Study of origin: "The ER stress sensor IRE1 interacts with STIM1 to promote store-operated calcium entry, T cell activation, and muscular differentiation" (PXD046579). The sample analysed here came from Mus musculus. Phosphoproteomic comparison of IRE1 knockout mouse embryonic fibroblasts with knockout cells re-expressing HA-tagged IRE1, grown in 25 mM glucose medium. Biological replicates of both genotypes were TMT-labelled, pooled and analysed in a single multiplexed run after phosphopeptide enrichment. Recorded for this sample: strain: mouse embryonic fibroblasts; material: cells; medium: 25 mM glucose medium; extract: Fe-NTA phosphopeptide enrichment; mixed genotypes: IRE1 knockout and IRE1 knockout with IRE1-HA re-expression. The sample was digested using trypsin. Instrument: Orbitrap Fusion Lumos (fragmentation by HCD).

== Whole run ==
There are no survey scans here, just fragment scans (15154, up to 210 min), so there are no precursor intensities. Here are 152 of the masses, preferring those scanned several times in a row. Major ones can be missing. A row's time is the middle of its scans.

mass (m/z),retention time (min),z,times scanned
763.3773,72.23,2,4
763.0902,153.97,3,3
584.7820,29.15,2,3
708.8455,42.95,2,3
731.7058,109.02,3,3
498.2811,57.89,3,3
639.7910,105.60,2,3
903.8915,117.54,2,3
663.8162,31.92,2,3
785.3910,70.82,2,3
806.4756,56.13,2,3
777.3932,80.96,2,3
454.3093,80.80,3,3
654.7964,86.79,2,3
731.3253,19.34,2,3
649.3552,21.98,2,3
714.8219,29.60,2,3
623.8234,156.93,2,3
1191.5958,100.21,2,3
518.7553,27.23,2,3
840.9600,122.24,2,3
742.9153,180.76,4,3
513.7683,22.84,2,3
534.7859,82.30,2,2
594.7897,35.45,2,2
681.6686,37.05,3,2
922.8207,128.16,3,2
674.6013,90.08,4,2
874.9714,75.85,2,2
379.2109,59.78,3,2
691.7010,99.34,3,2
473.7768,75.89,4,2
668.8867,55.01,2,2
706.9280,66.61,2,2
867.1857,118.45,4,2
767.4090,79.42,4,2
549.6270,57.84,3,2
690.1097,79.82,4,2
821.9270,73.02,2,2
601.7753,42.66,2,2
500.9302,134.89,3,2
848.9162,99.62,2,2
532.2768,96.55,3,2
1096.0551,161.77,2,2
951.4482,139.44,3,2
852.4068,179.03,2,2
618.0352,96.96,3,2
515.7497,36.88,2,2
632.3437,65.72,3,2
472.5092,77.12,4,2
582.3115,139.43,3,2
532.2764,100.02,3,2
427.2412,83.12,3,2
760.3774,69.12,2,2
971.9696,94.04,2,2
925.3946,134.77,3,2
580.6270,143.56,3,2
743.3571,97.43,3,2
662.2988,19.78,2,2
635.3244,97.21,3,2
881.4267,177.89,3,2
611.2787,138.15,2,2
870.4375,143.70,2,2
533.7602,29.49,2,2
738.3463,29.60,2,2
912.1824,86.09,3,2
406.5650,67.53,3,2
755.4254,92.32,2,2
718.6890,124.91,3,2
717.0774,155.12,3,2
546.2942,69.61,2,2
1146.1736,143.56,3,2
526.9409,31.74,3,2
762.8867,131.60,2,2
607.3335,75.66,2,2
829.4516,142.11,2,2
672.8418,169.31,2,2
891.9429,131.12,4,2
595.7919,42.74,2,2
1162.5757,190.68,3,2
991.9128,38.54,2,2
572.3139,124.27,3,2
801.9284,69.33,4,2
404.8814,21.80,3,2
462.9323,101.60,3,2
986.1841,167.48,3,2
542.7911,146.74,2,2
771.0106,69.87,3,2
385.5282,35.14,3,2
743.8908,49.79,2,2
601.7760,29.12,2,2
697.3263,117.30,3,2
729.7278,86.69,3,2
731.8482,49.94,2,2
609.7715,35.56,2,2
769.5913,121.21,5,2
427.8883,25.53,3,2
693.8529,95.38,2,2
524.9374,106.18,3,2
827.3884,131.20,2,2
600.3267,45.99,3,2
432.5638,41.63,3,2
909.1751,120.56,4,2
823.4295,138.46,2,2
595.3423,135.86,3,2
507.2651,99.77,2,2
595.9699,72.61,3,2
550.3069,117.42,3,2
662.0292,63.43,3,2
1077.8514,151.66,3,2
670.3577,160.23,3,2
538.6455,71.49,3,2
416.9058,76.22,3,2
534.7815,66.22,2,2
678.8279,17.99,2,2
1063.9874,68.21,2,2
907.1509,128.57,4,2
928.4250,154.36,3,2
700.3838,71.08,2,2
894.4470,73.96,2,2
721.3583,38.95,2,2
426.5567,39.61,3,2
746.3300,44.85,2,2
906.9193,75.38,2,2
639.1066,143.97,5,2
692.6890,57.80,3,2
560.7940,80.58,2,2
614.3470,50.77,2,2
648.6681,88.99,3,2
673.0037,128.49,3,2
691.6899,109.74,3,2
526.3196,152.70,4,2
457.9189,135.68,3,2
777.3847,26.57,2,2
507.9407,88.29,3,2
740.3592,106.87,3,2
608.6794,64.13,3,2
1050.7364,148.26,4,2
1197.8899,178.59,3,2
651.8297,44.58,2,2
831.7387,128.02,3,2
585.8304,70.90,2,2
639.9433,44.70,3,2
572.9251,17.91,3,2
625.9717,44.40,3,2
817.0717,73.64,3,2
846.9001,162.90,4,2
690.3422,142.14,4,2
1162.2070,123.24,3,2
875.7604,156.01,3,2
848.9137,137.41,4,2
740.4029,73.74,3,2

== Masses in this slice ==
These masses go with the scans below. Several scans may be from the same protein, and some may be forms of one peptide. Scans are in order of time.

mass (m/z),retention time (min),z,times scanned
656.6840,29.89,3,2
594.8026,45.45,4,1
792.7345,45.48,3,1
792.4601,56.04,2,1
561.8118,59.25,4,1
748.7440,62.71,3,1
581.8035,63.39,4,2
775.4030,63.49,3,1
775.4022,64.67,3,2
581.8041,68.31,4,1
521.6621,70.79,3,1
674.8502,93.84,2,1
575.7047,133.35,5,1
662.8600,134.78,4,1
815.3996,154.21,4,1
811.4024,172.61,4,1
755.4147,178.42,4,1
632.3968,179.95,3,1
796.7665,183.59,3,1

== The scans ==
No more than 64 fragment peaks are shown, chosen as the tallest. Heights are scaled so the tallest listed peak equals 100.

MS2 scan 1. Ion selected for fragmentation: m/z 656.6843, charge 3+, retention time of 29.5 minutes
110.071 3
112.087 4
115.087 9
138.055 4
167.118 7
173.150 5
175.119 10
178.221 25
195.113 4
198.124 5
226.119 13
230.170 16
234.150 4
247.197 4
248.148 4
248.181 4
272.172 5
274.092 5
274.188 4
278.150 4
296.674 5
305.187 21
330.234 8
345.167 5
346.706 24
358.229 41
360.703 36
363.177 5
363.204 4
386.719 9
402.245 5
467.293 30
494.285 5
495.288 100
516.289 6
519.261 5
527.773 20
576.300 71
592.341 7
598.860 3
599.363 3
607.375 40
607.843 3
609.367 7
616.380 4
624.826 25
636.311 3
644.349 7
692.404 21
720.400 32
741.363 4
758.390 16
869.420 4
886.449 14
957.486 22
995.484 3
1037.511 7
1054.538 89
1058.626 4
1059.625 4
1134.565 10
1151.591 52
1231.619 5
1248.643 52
Putative IDs: {"(tmt)-QHPQPPPAQNQNQVR": "confident, 99%"}
Ions assigned: imm(H) 110.071 | imm(R-NH3) 112.087 | PP-CO internal 167.118 | y1 175.119 | PP internal 195.113 | PQ-CO internal 198.124 | PQ internal 226.119 | cleaved tag 230.170 | b2^2+ 248.148 | y2 274.188 | b3^2+ 296.674 | a1 330.234 | b1 358.229 | b4^2+ 360.703 | HPQ internal 363.177 | PPPA internal 363.204 | y3 402.245 | a2 467.293 | b2 495.288 | y4 516.289 | y9-NH3^2+ 519.261 | y9^2+ 527.773 | y10^2+ 576.300 | b3 592.341 | y11^2+ 624.826 | PPAQNQ internal 636.311 | y5 644.349 | a4 692.404 | b4 720.400 | y6-NH3 741.363 | y6 758.390 | y7-NH3 869.420 | y7 886.449 | y8 957.486 | y9-NH3 1037.511 | y9 1054.538 | y10-NH3 1134.565 | y10 1151.591 | y11-NH3 1231.619 | y11 1248.643

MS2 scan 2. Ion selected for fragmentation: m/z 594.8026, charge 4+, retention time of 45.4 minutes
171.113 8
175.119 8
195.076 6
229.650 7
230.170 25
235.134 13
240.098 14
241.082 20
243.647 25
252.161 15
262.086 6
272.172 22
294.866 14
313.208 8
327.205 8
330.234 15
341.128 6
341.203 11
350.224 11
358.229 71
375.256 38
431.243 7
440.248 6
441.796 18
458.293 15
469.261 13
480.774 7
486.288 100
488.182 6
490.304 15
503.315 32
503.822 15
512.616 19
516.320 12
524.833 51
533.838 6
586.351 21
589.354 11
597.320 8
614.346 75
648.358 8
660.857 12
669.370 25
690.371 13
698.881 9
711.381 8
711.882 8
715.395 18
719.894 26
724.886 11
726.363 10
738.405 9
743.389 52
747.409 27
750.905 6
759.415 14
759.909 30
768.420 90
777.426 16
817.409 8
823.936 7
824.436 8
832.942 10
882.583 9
Putative IDs: {"(tmt)-QQQEPTC(cam)EPS(ph)PK(tmt)RPR": "confident, 99%"}
Ions assigned: y1 175.119 | cleaved tag 230.170 | TC(cam) internal 262.086 | y2 272.172 | y5^3+ 294.866 | a1 330.234 | b1 358.229 | y5^2+ 441.796 | a2 458.293 | b2-NH3 469.261 | b2 486.288 | EPTC(cam) internal 488.182 | y7-H3PO4^2+ 524.833 | a3 586.351 | y8-H3PO4^2+ 589.354 | b3-NH3 597.320 | b3 614.346 | y9-H3PO4^2+ 669.370 | a4 715.395 | y10-H3PO4^2+ 719.894 | b4-NH3 726.363 | b4 743.389 | y11-H3PO4^2+ 768.420 | y11^2+ 817.409 | y12-H3PO4^2+ 832.942 | y5 882.583

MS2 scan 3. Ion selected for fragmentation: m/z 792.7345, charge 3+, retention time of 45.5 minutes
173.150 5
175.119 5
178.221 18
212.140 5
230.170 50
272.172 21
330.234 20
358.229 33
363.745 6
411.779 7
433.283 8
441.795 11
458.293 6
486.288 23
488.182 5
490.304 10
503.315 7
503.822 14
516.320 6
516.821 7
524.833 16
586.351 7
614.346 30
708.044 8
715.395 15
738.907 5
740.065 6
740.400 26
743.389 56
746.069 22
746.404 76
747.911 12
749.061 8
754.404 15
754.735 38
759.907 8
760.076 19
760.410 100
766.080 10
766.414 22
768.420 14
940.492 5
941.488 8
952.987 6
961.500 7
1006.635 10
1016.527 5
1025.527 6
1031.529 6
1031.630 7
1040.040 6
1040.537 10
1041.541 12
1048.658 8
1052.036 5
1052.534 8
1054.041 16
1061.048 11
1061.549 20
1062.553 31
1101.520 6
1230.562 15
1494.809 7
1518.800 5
Same neutral mass as scan 2, in a different charge state and at about the same time. Recurring here: that scan's b1, b2, b3, b4, y1, y2 and y5^2+.
Putative IDs: {"(tmt)-QQQEPTC(cam)EPS(ph)PK(tmt)RPR": "confident, 99%"}
Ions assigned: y1 175.119 | cleaved tag 230.170 | y2 272.172 | a1 330.234 | b1 358.229 | y5-NH3^2+ 433.283 | y5^2+ 441.795 | a2 458.293 | b2 486.288 | EPTC(cam) internal 488.182 | y7-H3PO4^2+ 524.833 | a3 586.351 | b3 614.346 | a4 715.395 | b4 743.389 | p-H3PO4^3+ 760.076 | y11-H3PO4^2+ 768.420 | b6 941.488 | y7-H3PO4 1048.658 | b7 1101.520 | b8 1230.562

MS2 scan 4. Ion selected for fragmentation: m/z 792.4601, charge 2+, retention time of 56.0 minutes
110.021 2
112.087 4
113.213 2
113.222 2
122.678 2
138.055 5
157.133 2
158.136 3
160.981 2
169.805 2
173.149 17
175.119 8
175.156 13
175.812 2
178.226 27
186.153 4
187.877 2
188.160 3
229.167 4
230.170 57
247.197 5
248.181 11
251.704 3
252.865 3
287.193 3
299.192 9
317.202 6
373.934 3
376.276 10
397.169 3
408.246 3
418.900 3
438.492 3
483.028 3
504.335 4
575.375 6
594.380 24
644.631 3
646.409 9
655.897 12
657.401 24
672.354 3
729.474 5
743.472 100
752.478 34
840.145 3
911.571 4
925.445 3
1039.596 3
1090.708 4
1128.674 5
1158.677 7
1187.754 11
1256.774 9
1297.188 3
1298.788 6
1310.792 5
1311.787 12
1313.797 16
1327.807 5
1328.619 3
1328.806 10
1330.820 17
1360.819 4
Putative IDs: {"(tmt)-S(ph)PSK(tmt)AAQK(tmt)": "confident, 99%"}
Ions assigned: cleaved tag 230.170 | y1 376.276 | b1 397.169 | y2 504.335 | y3 575.375 | y7^2+ 594.380 | y4 646.409 | p-H3PO4^2+ 743.472 | b5-H3PO4 911.571 | y6 1090.708 | y7 1187.754

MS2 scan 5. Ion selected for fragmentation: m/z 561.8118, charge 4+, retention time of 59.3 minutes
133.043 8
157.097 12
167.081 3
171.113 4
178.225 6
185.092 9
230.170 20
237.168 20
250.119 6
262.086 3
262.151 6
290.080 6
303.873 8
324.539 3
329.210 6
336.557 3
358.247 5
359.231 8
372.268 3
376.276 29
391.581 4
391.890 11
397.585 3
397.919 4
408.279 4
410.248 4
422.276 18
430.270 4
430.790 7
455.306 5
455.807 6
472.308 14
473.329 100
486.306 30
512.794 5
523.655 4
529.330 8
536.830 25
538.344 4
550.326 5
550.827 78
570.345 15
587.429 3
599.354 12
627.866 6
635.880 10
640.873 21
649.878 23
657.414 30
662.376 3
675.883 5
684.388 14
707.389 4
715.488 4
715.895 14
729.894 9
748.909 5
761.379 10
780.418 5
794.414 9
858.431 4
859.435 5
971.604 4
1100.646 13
Putative IDs: {"(tmt)-K(tmt)QQQEPTC(cam)EPSPK(tmt)": "confident, 99%"}
Ions assigned: imm(C(cam)) 133.043 | PS-CO internal 157.097 | PS-H2O internal 167.081 | PS internal 185.092 | cleaved tag 230.170 | y2^2+ 237.168 | TC(cam) internal 262.086 | C(cam)E internal 290.080 | y4^2+ 329.210 | b2^2+ 358.247 | y1 376.276 | b3^2+ 422.276 | y2 473.329 | b4^2+ 486.306 | b5^2+ 550.827 | b1 587.429 | b6^2+ 599.354 | b7-H2O^2+ 640.873 | b7^2+ 649.878 | y4 657.414 | b2 715.488 | b8^2+ 729.894 | b9^2+ 794.414 | b4 971.604 | b5 1100.646

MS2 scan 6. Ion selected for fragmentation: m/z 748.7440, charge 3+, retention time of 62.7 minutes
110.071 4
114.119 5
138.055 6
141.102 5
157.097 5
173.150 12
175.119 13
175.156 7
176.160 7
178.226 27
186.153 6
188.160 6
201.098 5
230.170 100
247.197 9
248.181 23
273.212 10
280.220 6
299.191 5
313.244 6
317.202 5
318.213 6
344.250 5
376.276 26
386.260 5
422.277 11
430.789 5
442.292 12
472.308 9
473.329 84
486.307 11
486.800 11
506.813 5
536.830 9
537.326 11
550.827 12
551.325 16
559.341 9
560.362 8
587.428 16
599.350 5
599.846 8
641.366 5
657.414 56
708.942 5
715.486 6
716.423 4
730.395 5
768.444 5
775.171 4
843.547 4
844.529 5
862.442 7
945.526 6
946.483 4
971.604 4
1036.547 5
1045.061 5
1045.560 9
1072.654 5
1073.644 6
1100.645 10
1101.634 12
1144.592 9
Same neutral mass as scan 5, at another charge, but 3 min later. Recurring here: that scan's b4, b4^2+, b5, b5^2+, b6^2+, y1, y2 and y4.
Putative IDs: {"(tmt)-K(tmt)QQQEPTC(cam)EPSPK(tmt)": "confident, 99%"}
Ions assigned: cleaved tag 230.170 | y1 376.276 | b3^2+ 422.277 | y2 473.329 | b4^2+ 486.307 | b5^2+ 550.827 | b5^2+ 13C 551.325 | y3 560.362 | b1 587.428 | b6^2+ 599.350 | b7-NH3^2+ 641.366 | y4 657.414 | b2 715.486 | y5-H2O 768.444 | b3 843.547 | y6 946.483 | b4 971.604 | a5 1072.654 | b5 1100.645 | y8 1144.592

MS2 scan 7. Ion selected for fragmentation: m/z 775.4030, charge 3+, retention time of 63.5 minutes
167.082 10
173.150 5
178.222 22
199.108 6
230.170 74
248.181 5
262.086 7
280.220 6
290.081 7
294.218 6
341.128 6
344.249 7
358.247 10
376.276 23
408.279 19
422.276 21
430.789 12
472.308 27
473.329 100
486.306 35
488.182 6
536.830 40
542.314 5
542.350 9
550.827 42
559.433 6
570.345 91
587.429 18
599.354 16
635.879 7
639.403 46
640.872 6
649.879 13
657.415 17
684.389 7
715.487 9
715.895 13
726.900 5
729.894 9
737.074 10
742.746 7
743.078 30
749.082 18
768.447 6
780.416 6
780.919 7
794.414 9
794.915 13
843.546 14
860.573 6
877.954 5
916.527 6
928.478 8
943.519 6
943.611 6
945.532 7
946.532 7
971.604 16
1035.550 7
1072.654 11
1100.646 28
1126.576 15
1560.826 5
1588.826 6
Against scan 5, the neutral mass is about 79.97 Da heavier. Shared peaks include scan 5's b5, b5^2+, b6^2+, b7^2+, b8^2+, b9^2+, y1 and y2.
Putative IDs: {"(tmt)-K(tmt)QQQEPTC(cam)EPS(ph)PK(tmt)": "confident, 99%"}
Ions assigned: PT internal 199.108 | cleaved tag 230.170 | TC(cam) internal 262.086 | C(cam)E internal 290.081 | b1^2+ 294.218 | b2^2+ 358.247 | y1 376.276 | b3^2+ 422.276 | y2 473.329 | b4^2+ 486.306 | EPTC(cam) internal 488.182 | b5-NH3^2+ 542.314 | y3-H3PO4 542.350 | b5^2+ 550.827 | a1 559.433 | b1 587.429 | b6^2+ 599.354 | y4-H3PO4 639.403 | b7-H2O^2+ 640.872 | b7^2+ 649.879 | b2 715.487 | b8^2+ 729.894 | p-H3PO4^3+ 742.746 | y5-H3PO4 768.447 | b9^2+ 794.414 | b9^2+ 13C 794.915 | b3 843.546 | y6-H3PO4 928.478 | a4 943.611 | b4 971.604 | a5 1072.654 | b5 1100.646 | y8-H3PO4 1126.576

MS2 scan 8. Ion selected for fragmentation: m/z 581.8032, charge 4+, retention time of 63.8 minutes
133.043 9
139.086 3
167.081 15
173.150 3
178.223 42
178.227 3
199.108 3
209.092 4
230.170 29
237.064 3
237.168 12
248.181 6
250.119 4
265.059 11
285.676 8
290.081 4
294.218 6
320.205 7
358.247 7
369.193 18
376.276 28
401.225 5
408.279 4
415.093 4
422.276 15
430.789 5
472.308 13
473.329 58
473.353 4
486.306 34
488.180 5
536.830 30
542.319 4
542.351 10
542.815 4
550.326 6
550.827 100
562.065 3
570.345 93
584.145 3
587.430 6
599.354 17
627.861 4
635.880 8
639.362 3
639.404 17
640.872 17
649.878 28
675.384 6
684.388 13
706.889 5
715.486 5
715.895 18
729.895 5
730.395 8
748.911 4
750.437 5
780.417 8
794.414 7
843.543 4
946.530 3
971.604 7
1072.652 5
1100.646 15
The same neutral mass as scan 7, at another charge and at about the same time. The peaks in common include scan 7's b5, b5^2+, b6^2+, b7^2+, b8^2+, b9^2+, y1 and y2.
Putative IDs: {"(tmt)-K(tmt)QQQEPTC(cam)EPS(ph)PK(tmt)": "confident, 99%"}
Ions assigned: imm(C(cam)) 133.043 | PT internal 199.108 | cleaved tag 230.170 | PS(ph)-CO internal 237.064 | y2^2+ 237.168 | PS(ph) internal 265.059 | C(cam)E internal 290.081 | b1^2+ 294.218 | y4-H3PO4^2+ 320.205 | b2^2+ 358.247 | y4^2+ 369.193 | y1 376.276 | b3^2+ 422.276 | y2 473.329 | b4^2+ 486.306 | EPTC(cam) internal 488.180 | b5-NH3^2+ 542.319 | y3-H3PO4 542.351 | b5-NH3^2+ 13C 542.815 | b5^2+ 550.827 | b1 587.430 | b6^2+ 599.354 | y4-H3PO4 639.404 | b7-H2O^2+ 640.872 | b7^2+ 649.878 | b2 715.486 | b8^2+ 729.895 | b8^2+ 13C 730.395 | b9^2+ 794.414 | b3 843.543 | b4 971.604 | a5 1072.652 | b5 1100.646

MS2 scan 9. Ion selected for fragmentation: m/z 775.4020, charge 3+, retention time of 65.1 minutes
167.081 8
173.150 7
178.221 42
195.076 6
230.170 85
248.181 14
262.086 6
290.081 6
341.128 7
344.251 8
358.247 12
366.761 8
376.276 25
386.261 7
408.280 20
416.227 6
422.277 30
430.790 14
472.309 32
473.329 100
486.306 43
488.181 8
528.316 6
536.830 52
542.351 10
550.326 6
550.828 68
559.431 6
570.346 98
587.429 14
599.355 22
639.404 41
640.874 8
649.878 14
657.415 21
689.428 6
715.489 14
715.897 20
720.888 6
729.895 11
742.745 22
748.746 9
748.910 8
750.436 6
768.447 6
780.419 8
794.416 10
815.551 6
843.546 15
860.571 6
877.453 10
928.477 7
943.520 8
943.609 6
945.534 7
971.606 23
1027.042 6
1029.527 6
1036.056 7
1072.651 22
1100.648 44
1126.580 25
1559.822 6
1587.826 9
Same neutral mass as scan 8, in a different charge state. Shared peaks include that scan's b5, b5^2+, b6^2+, b7^2+, b8^2+, b9^2+, y1 and y2.
Putative IDs: {"(tmt)-K(tmt)QQQEPTC(cam)EPS(ph)PK(tmt)": "confident, 99%"}
Ions assigned: cleaved tag 230.170 | TC(cam) internal 262.086 | C(cam)E internal 290.081 | b2^2+ 358.247 | y1 376.276 | b3^2+ 422.277 | y2 473.329 | b4^2+ 486.306 | EPTC(cam) internal 488.181 | y3-H3PO4 542.351 | b5^2+ 550.828 | a1 559.431 | b1 587.429 | b6^2+ 599.355 | y4-H3PO4 639.404 | b7-H2O^2+ 640.874 | b7^2+ 649.878 | b2 715.489 | b8-H2O^2+ 720.888 | b8^2+ 729.895 | p-H3PO4^3+ 742.745 | y5-H3PO4 768.447 | b9^2+ 794.416 | a3 815.551 | b3 843.546 | b11-H3PO4^2+ 877.453 | y6-H3PO4 928.477 | a4 943.609 | b4 971.606 | y7-H3PO4 1029.527 | a5 1072.651 | b5 1100.648 | y8-H3PO4 1126.580 | a9 1559.822 | b9 1587.826

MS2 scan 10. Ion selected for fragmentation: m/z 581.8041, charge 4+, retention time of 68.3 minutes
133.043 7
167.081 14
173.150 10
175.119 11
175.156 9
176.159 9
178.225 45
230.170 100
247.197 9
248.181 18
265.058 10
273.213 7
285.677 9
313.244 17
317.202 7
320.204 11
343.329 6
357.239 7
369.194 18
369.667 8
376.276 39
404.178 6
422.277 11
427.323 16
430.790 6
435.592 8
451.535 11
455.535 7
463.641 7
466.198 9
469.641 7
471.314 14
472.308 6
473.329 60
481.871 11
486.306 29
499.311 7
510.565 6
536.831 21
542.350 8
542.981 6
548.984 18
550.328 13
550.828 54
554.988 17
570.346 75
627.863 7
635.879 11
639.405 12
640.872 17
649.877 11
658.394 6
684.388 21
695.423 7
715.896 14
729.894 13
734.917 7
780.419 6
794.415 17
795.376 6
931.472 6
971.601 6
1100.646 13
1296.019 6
The same neutral mass as scan 7, in a different charge state, but 5 min later. The peaks in common include scan 7's b4^2+, b5, b5^2+, b7^2+, b8^2+, b9^2+, y1 and y2.
Putative IDs: {"(tmt)-K(tmt)QQQEPTC(cam)EPS(ph)PK(tmt)": "confident, 99%"}
Ions assigned: imm(C(cam)) 133.043 | cleaved tag 230.170 | y4-H3PO4^2+ 320.204 | y4^2+ 369.194 | y1 376.276 | b3^2+ 422.277 | y2 473.329 | b4^2+ 486.306 | y3-H3PO4 542.350 | b5^2+ 550.828 | y4-H3PO4 639.405 | b7-H2O^2+ 640.872 | b7^2+ 649.877 | b8^2+ 729.894 | b9^2+ 794.415 | b4 971.601 | b5 1100.646

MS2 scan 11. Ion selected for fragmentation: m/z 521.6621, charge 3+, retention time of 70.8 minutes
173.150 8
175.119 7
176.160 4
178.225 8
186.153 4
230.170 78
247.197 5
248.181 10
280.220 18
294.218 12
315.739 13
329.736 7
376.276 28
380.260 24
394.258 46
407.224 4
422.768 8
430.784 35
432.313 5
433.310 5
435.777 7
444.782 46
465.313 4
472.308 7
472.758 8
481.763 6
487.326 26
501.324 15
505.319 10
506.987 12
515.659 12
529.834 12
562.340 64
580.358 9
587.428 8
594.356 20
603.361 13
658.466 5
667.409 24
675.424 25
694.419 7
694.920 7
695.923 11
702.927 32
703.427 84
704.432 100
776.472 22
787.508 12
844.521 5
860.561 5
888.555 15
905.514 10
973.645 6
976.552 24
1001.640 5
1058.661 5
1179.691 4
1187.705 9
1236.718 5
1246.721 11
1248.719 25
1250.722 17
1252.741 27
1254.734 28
Putative IDs: {"(tmt)-K(tmt)AETIGEK(tmt)": "confident, 99%"}
Ions assigned: cleaved tag 230.170 | b1^2+ 294.218 | b2^2+ 329.736 | y1 376.276 | b3^2+ 394.258 | b4-H2O^2+ 435.777 | b4^2+ 444.782 | b5^2+ 501.324 | y2 505.319 | p-H2O^3+ 515.659 | b6^2+ 529.834 | y3 562.340 | b1 587.428 | b7^2+ 594.356 | b2 658.466 | y4 675.424 | y5 776.472 | b3 787.508 | a4 860.561 | b4 888.555 | y6 905.514 | a5 973.645 | y7 976.552 | b5 1001.640 | b6 1058.661 | b7 1187.705

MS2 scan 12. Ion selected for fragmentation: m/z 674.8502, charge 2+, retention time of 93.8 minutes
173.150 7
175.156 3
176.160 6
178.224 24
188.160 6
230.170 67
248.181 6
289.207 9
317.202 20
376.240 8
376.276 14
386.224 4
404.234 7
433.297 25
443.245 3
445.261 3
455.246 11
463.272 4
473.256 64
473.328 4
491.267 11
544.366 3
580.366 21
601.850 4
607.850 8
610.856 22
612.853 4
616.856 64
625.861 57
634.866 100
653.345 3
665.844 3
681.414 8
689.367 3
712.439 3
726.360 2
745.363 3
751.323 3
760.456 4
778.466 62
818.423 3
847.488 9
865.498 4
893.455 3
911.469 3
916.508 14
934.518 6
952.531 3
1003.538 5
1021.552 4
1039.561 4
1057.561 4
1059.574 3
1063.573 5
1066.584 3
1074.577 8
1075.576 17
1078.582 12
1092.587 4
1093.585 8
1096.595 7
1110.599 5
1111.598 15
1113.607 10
Putative IDs: {"(tmt)-SSS(ph)PTFGK(tmt)": "probable, 95%"}
Ions assigned: cleaved tag 230.170 | a1 289.207 | b1 317.202 | a2 376.240 | y1 376.276 | b2-H2O 386.224 | b2 404.234 | y2 433.297 | b3-H3PO4 473.256 | y3 580.366 | p-H3PO4^2+ 625.861 | p-H2O^2+ 665.844 | y4 681.414 | b5-H2O 751.323 | y5-H2O 760.456 | y5 778.466 | b6-H3PO4 818.423 | y6-H3PO4 847.488 | y7-H3PO4 934.518

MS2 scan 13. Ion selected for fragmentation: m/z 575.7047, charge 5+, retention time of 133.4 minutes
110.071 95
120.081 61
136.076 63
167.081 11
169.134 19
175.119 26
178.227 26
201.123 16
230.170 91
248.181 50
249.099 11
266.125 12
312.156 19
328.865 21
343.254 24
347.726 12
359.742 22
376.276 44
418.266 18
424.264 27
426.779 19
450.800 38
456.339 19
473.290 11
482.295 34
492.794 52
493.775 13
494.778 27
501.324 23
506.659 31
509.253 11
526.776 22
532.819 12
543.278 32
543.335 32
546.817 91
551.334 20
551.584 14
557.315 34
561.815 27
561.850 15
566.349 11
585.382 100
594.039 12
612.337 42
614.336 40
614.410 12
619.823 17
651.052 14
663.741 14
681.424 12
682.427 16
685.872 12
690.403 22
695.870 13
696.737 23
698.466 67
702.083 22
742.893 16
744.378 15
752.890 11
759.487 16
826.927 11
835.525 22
Putative IDs: {"(tmt)-IIEIHQEMFNYNEHEVSK(tmt)R": "confident, 99%"}
Ions assigned: imm(H) 110.071 | imm(F) 120.081 | imm(Y) 136.076 | y1 175.119 | cleaved tag 230.170 | HQ internal 266.125 | y6^3+ 328.865 | b1 343.254 | y4^2+ 359.742 | b5^2+ 418.266 | y5^2+ 424.264 | b2 456.339 | b6-H2O^2+ 473.290 | b6^2+ 482.295 | y6^2+ 492.794 | b7^2+ 546.817 | y7^2+ 557.315 | b3 585.382 | b8^2+ 612.337 | y8^2+ 614.336 | b9^2+ 685.872 | y9^2+ 695.870 | b4 698.466 | b10^2+ 742.893 | y10-NH3^2+ 744.378 | y10^2+ 752.890 | b5 835.525

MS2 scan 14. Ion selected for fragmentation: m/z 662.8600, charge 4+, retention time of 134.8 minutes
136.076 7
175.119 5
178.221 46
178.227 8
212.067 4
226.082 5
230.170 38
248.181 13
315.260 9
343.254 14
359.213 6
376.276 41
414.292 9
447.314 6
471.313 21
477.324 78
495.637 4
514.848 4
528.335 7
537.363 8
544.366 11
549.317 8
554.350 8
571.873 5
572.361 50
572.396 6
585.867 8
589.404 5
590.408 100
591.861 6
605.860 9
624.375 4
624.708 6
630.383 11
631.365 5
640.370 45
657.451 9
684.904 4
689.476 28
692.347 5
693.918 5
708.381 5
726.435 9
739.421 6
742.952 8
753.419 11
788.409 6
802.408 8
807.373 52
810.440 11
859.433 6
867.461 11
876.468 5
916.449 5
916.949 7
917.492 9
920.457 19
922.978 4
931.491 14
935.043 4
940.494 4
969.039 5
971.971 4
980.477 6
Putative IDs: {"(tmt)-IAGTPGTGGRLS(ph)PENNQVLTK(tmt)": "confident, 99%"}
Ions assigned: cleaved tag 230.170 | a1 315.260 | b1 343.254 | y1 376.276 | b2 414.292 | b3 471.313 | y2 477.324 | a4 544.366 | b10^2+ 549.317 | b4-H2O 554.350 | b4 572.361 | y3-H2O 572.396 | y3 590.408 | b11^2+ 605.860 | b12-H3PO4^2+ 640.370 | y4 689.476 | b6 726.435 | b14-H3PO4^2+ 753.419 | b14^2+ 802.408 | b15-H3PO4^2+ 810.440 | b15^2+ 859.433 | b16-H3PO4^2+ 867.461 | b16^2+ 916.449 | b16^2+ 13C 916.949 | b17-H3PO4^2+ 931.491 | b17-NH3^2+ 971.971 | b17^2+ 980.477

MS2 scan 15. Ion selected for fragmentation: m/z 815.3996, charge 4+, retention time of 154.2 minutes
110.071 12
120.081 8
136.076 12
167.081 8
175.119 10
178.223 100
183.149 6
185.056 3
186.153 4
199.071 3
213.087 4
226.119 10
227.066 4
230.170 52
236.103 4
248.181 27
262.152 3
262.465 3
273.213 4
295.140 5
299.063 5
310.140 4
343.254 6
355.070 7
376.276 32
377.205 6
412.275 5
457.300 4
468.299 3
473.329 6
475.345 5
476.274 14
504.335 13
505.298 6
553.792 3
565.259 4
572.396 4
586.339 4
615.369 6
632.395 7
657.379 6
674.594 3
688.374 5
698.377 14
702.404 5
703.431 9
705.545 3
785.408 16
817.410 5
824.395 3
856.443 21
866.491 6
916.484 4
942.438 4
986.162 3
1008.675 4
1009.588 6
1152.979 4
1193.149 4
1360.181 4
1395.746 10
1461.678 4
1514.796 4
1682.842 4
Putative IDs: {"(tmt)-M(ox)VPPDAPSSVSTGS(ph)PQPPSFTYAQQK(tmt)": "possible, 50%", "(tmt)-M(ox)VPPDAPS(ph)SVSTGSPQPPSFTYAQQK(tmt)": "unlikely, 15%", "(tmt)-M(ox)VPPDAPSS(ph)VSTGSPQPPSFTYAQQK(tmt)": "unlikely, 10%", "(tmt)-M(ox)VPPDAPSSVS(ph)TGSPQPPSFTYAQQK(tmt)": "unlikely, 10%"}
Too few site-determining ions to place the modification firmly.
Ions assigned for the leading candidate: imm(F) 120.081 | imm(Y) 136.076 | cleaved tag 230.170 | PPD internal 310.140 | y1 376.276 | b1 377.205 | b2-CH4SO 412.275 | b2 476.274 | y2 504.335 | PPDAPS internal 565.259 | y3-NH3 615.369 | y3 632.395 | y10^2+ 698.377 | y4 703.431 | b5 785.408 | b6 856.443 | y5 866.491 | y10 1395.746

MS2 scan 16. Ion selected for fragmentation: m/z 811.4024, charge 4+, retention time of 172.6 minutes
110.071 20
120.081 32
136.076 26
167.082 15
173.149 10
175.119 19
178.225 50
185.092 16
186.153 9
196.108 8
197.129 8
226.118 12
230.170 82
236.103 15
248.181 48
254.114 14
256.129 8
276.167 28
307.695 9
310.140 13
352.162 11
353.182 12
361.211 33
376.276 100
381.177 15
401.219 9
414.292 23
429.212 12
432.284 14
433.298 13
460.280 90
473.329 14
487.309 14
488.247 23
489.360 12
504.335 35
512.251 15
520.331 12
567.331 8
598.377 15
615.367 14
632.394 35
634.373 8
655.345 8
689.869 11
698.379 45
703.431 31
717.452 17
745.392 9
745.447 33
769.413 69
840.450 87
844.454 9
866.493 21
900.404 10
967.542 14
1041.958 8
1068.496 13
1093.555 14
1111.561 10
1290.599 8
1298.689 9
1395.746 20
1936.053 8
Putative IDs: {"(tmt)-MVPPDAPSSVSTGS(ph)PQPPSFTYAQQK(tmt)": "possible, 50%", "(tmt)-MVPPDAPSSVS(ph)TGSPQPPSFTYAQQK(tmt)": "unlikely, 15%", "(tmt)-MVPPDAPS(ph)SVSTGSPQPPSFTYAQQK(tmt)": "unlikely, 15%", "(tmt)-MVPPDAPSS(ph)VSTGSPQPPSFTYAQQK(tmt)": "unlikely, 5%"}
Too few site-determining ions to place the modification firmly.
Ions assigned for the leading candidate: imm(F) 120.081 | imm(Y) 136.076 | PS-H2O internal 167.082 | PS internal 185.092 | VP internal 197.129 | PQ internal 226.118 | cleaved tag 230.170 | APS internal 256.129 | PPD internal 310.140 | b1 361.211 | y1 376.276 | PPDA internal 381.177 | PPSF internal 429.212 | a2 432.284 | b2 460.280 | y2-NH3 487.309 | y2 504.335 | y3-NH3 615.367 | y3 632.394 | y10-NH3^2+ 689.869 | y10^2+ 698.379 | y4 703.431 | b5 769.413 | b6 840.450 | y5 866.493 | y6 967.542 | b9-H2O 1093.555 | b9 1111.561 | y9 1298.689 | y10 1395.746

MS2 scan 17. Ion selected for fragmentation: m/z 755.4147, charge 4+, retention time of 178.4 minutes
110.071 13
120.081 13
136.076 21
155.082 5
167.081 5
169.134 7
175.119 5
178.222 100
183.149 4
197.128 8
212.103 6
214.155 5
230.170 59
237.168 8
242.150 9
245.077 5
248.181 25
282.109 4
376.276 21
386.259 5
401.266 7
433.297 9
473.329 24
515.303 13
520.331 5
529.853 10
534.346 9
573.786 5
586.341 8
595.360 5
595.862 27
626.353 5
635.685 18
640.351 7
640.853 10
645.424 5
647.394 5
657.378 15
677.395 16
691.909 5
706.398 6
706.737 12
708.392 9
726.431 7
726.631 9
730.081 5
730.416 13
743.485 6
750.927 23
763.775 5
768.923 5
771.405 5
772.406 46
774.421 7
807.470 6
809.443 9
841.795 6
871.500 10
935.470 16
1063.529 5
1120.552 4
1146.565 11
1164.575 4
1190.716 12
Putative IDs: {"(tmt)-GIDAADYQTIQIFYPSK(tmt)DGTK(tmt)": "confident, 99%"}
Ions assigned: imm(F) 120.081 | imm(Y) 136.076 | cleaved tag 230.170 | y1 376.276 | b3 515.303 | y3 534.346 | b4 586.341 | y7^2+ 595.862 | b5 657.378 | y8^2+ 677.395 | y9^2+ 750.927 | b6 772.406 | y10^2+ 807.470 | y11^2+ 871.500 | b7 935.470 | b8 1063.529 | b9-H2O 1146.565 | b9 1164.575 | y7 1190.716

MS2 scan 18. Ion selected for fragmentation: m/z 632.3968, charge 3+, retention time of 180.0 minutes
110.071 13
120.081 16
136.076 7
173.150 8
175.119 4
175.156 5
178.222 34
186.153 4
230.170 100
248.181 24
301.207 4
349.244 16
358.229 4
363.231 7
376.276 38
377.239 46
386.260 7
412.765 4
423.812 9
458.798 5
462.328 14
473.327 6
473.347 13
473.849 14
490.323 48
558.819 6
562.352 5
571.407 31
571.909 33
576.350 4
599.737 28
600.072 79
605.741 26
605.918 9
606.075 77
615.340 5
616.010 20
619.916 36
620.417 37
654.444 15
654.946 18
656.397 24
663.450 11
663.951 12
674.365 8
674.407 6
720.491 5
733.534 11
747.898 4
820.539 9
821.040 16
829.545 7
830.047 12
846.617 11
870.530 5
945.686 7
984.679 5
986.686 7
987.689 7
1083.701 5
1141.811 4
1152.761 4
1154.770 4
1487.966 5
Putative IDs: {"(tmt)-FLPS(ph)PVVIK(tmt)K(tmt)": "confident, 99%"}
Ions assigned: imm(F) 120.081 | cleaved tag 230.170 | a1 349.244 | y1 376.276 | b1 377.239 | y3^2+ 423.812 | a2 462.328 | y4^2+ 473.347 | y4^2+ 13C 473.849 | b2 490.323 | y6^2+ 571.407 | y6^2+ 13C 571.909 | p-H3PO4^3+ 599.737 | y7-H3PO4^2+ 605.918 | y8-H3PO4^2+ 654.444 | y8-H3PO4^2+ 13C 654.946 | b4-H3PO4 656.397 | y2 733.534 | y3 846.617 | y4 945.686 | y6 1141.811

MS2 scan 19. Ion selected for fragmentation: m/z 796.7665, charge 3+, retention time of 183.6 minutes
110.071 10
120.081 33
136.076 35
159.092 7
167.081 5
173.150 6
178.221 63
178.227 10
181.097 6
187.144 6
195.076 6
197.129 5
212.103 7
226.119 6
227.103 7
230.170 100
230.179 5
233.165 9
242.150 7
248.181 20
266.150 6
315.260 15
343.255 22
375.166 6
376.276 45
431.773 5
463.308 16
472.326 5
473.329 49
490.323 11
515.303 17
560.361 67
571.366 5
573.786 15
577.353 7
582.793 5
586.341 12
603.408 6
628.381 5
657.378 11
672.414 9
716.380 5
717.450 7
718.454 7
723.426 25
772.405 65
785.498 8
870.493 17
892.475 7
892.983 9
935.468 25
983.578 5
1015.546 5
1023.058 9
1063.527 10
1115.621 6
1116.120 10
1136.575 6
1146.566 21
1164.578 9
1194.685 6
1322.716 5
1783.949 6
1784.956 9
Relative to scan 17, the neutral mass is about 630.35 Da lighter. The peaks in common include scan 17's b3, b4, b5, b6, b7, b8, b9 and y1. Shifted by that mass: that scan's y7 to 560.361 (y3 here).
Putative IDs: {"(tmt)-GIDAADYQTIQIFYPSK(tmt)": "confident, 98%"}
Ions assigned: imm(F) 120.081 | imm(Y) 136.076 | cleaved tag 230.170 | IQ internal 242.150 | y1 376.276 | y2 463.308 | b3 515.303 | y3 560.361 | b4 586.341 | b5 657.378 | y4 723.426 | b6 772.405 | y5 870.493 | y13-H2O^2+ 892.983 | b7 935.468 | y6 983.578 | b8 1063.527 | a9 1136.575 | b9-H2O 1146.566 | b9 1164.578 | y13-H2O 1784.956

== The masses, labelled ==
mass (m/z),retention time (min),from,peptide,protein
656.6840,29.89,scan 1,(tmt)-QHPQPPPAQNQNQVR,Zyx
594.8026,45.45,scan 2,(tmt)-QQQEPTC(cam)EPS(ph)PK(tmt)RPR,Hmga2
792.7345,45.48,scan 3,(tmt)-QQQEPTC(cam)EPS(ph)PK(tmt)RPR,Hmga2
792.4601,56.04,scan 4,(tmt)-S(ph)PSK(tmt)AAQK(tmt),Hmga2
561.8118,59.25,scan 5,(tmt)-K(tmt)QQQEPTC(cam)EPSPK(tmt),Hmga2
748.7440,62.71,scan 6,(tmt)-K(tmt)QQQEPTC(cam)EPSPK(tmt),Hmga2
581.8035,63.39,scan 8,(tmt)-K(tmt)QQQEPTC(cam)EPS(ph)PK(tmt),Hmga2
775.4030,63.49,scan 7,(tmt)-K(tmt)QQQEPTC(cam)EPS(ph)PK(tmt),Hmga2
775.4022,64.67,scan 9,(tmt)-K(tmt)QQQEPTC(cam)EPS(ph)PK(tmt),Hmga2
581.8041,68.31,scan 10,(tmt)-K(tmt)QQQEPTC(cam)EPS(ph)PK(tmt),Hmga2
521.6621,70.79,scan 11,(tmt)-K(tmt)AETIGEK(tmt),Hmga2
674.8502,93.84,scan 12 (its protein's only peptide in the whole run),(tmt)-SSS(ph)PTFGK(tmt),Brip1 (rests on one peptide)
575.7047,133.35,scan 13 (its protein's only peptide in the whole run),(tmt)-IIEIHQEMFNYNEHEVSK(tmt)R,Prpf39 (rests on one peptide)
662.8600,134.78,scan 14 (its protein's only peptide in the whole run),(tmt)-IAGTPGTGGRLS(ph)PENNQVLTK(tmt),Taf12 (rests on one peptide)
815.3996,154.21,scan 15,(tmt)-M(ox)VPPDAPSSVSTGS(ph)PQPPSFTYAQQK(tmt) (site uncertain),Zyx
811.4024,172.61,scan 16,(tmt)-MVPPDAPSSVSTGS(ph)PQPPSFTYAQQK(tmt) (site uncertain),Zyx
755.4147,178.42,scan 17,(tmt)-GIDAADYQTIQIFYPSK(tmt)DGTK(tmt),Prep
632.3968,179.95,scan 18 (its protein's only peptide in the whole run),(tmt)-FLPS(ph)PVVIK(tmt)K(tmt),Cul3 (rests on one peptide)
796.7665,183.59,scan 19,(tmt)-GIDAADYQTIQIFYPSK(tmt),Prep

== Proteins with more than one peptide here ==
- Scans 1, 15 and 16: 2 peptides of Zyxin (Zyx, Q62523). These scans cover residues 287-312 and 321-335 of its 564 residues.
- Scans 2, 3, 4, 5, 6, 7, 8, 9, 10 and 11: 4 peptides of High mobility group protein HMGI-C (Hmga2, P52927). These scans cover residues 34-49 and 59-74 of its 108 residues.
- Scans 17 and 19: 2 peptides of Prolyl endopeptidase (Prep, Q9QUR6). These scans cover residues 429-449 of its 710 residues.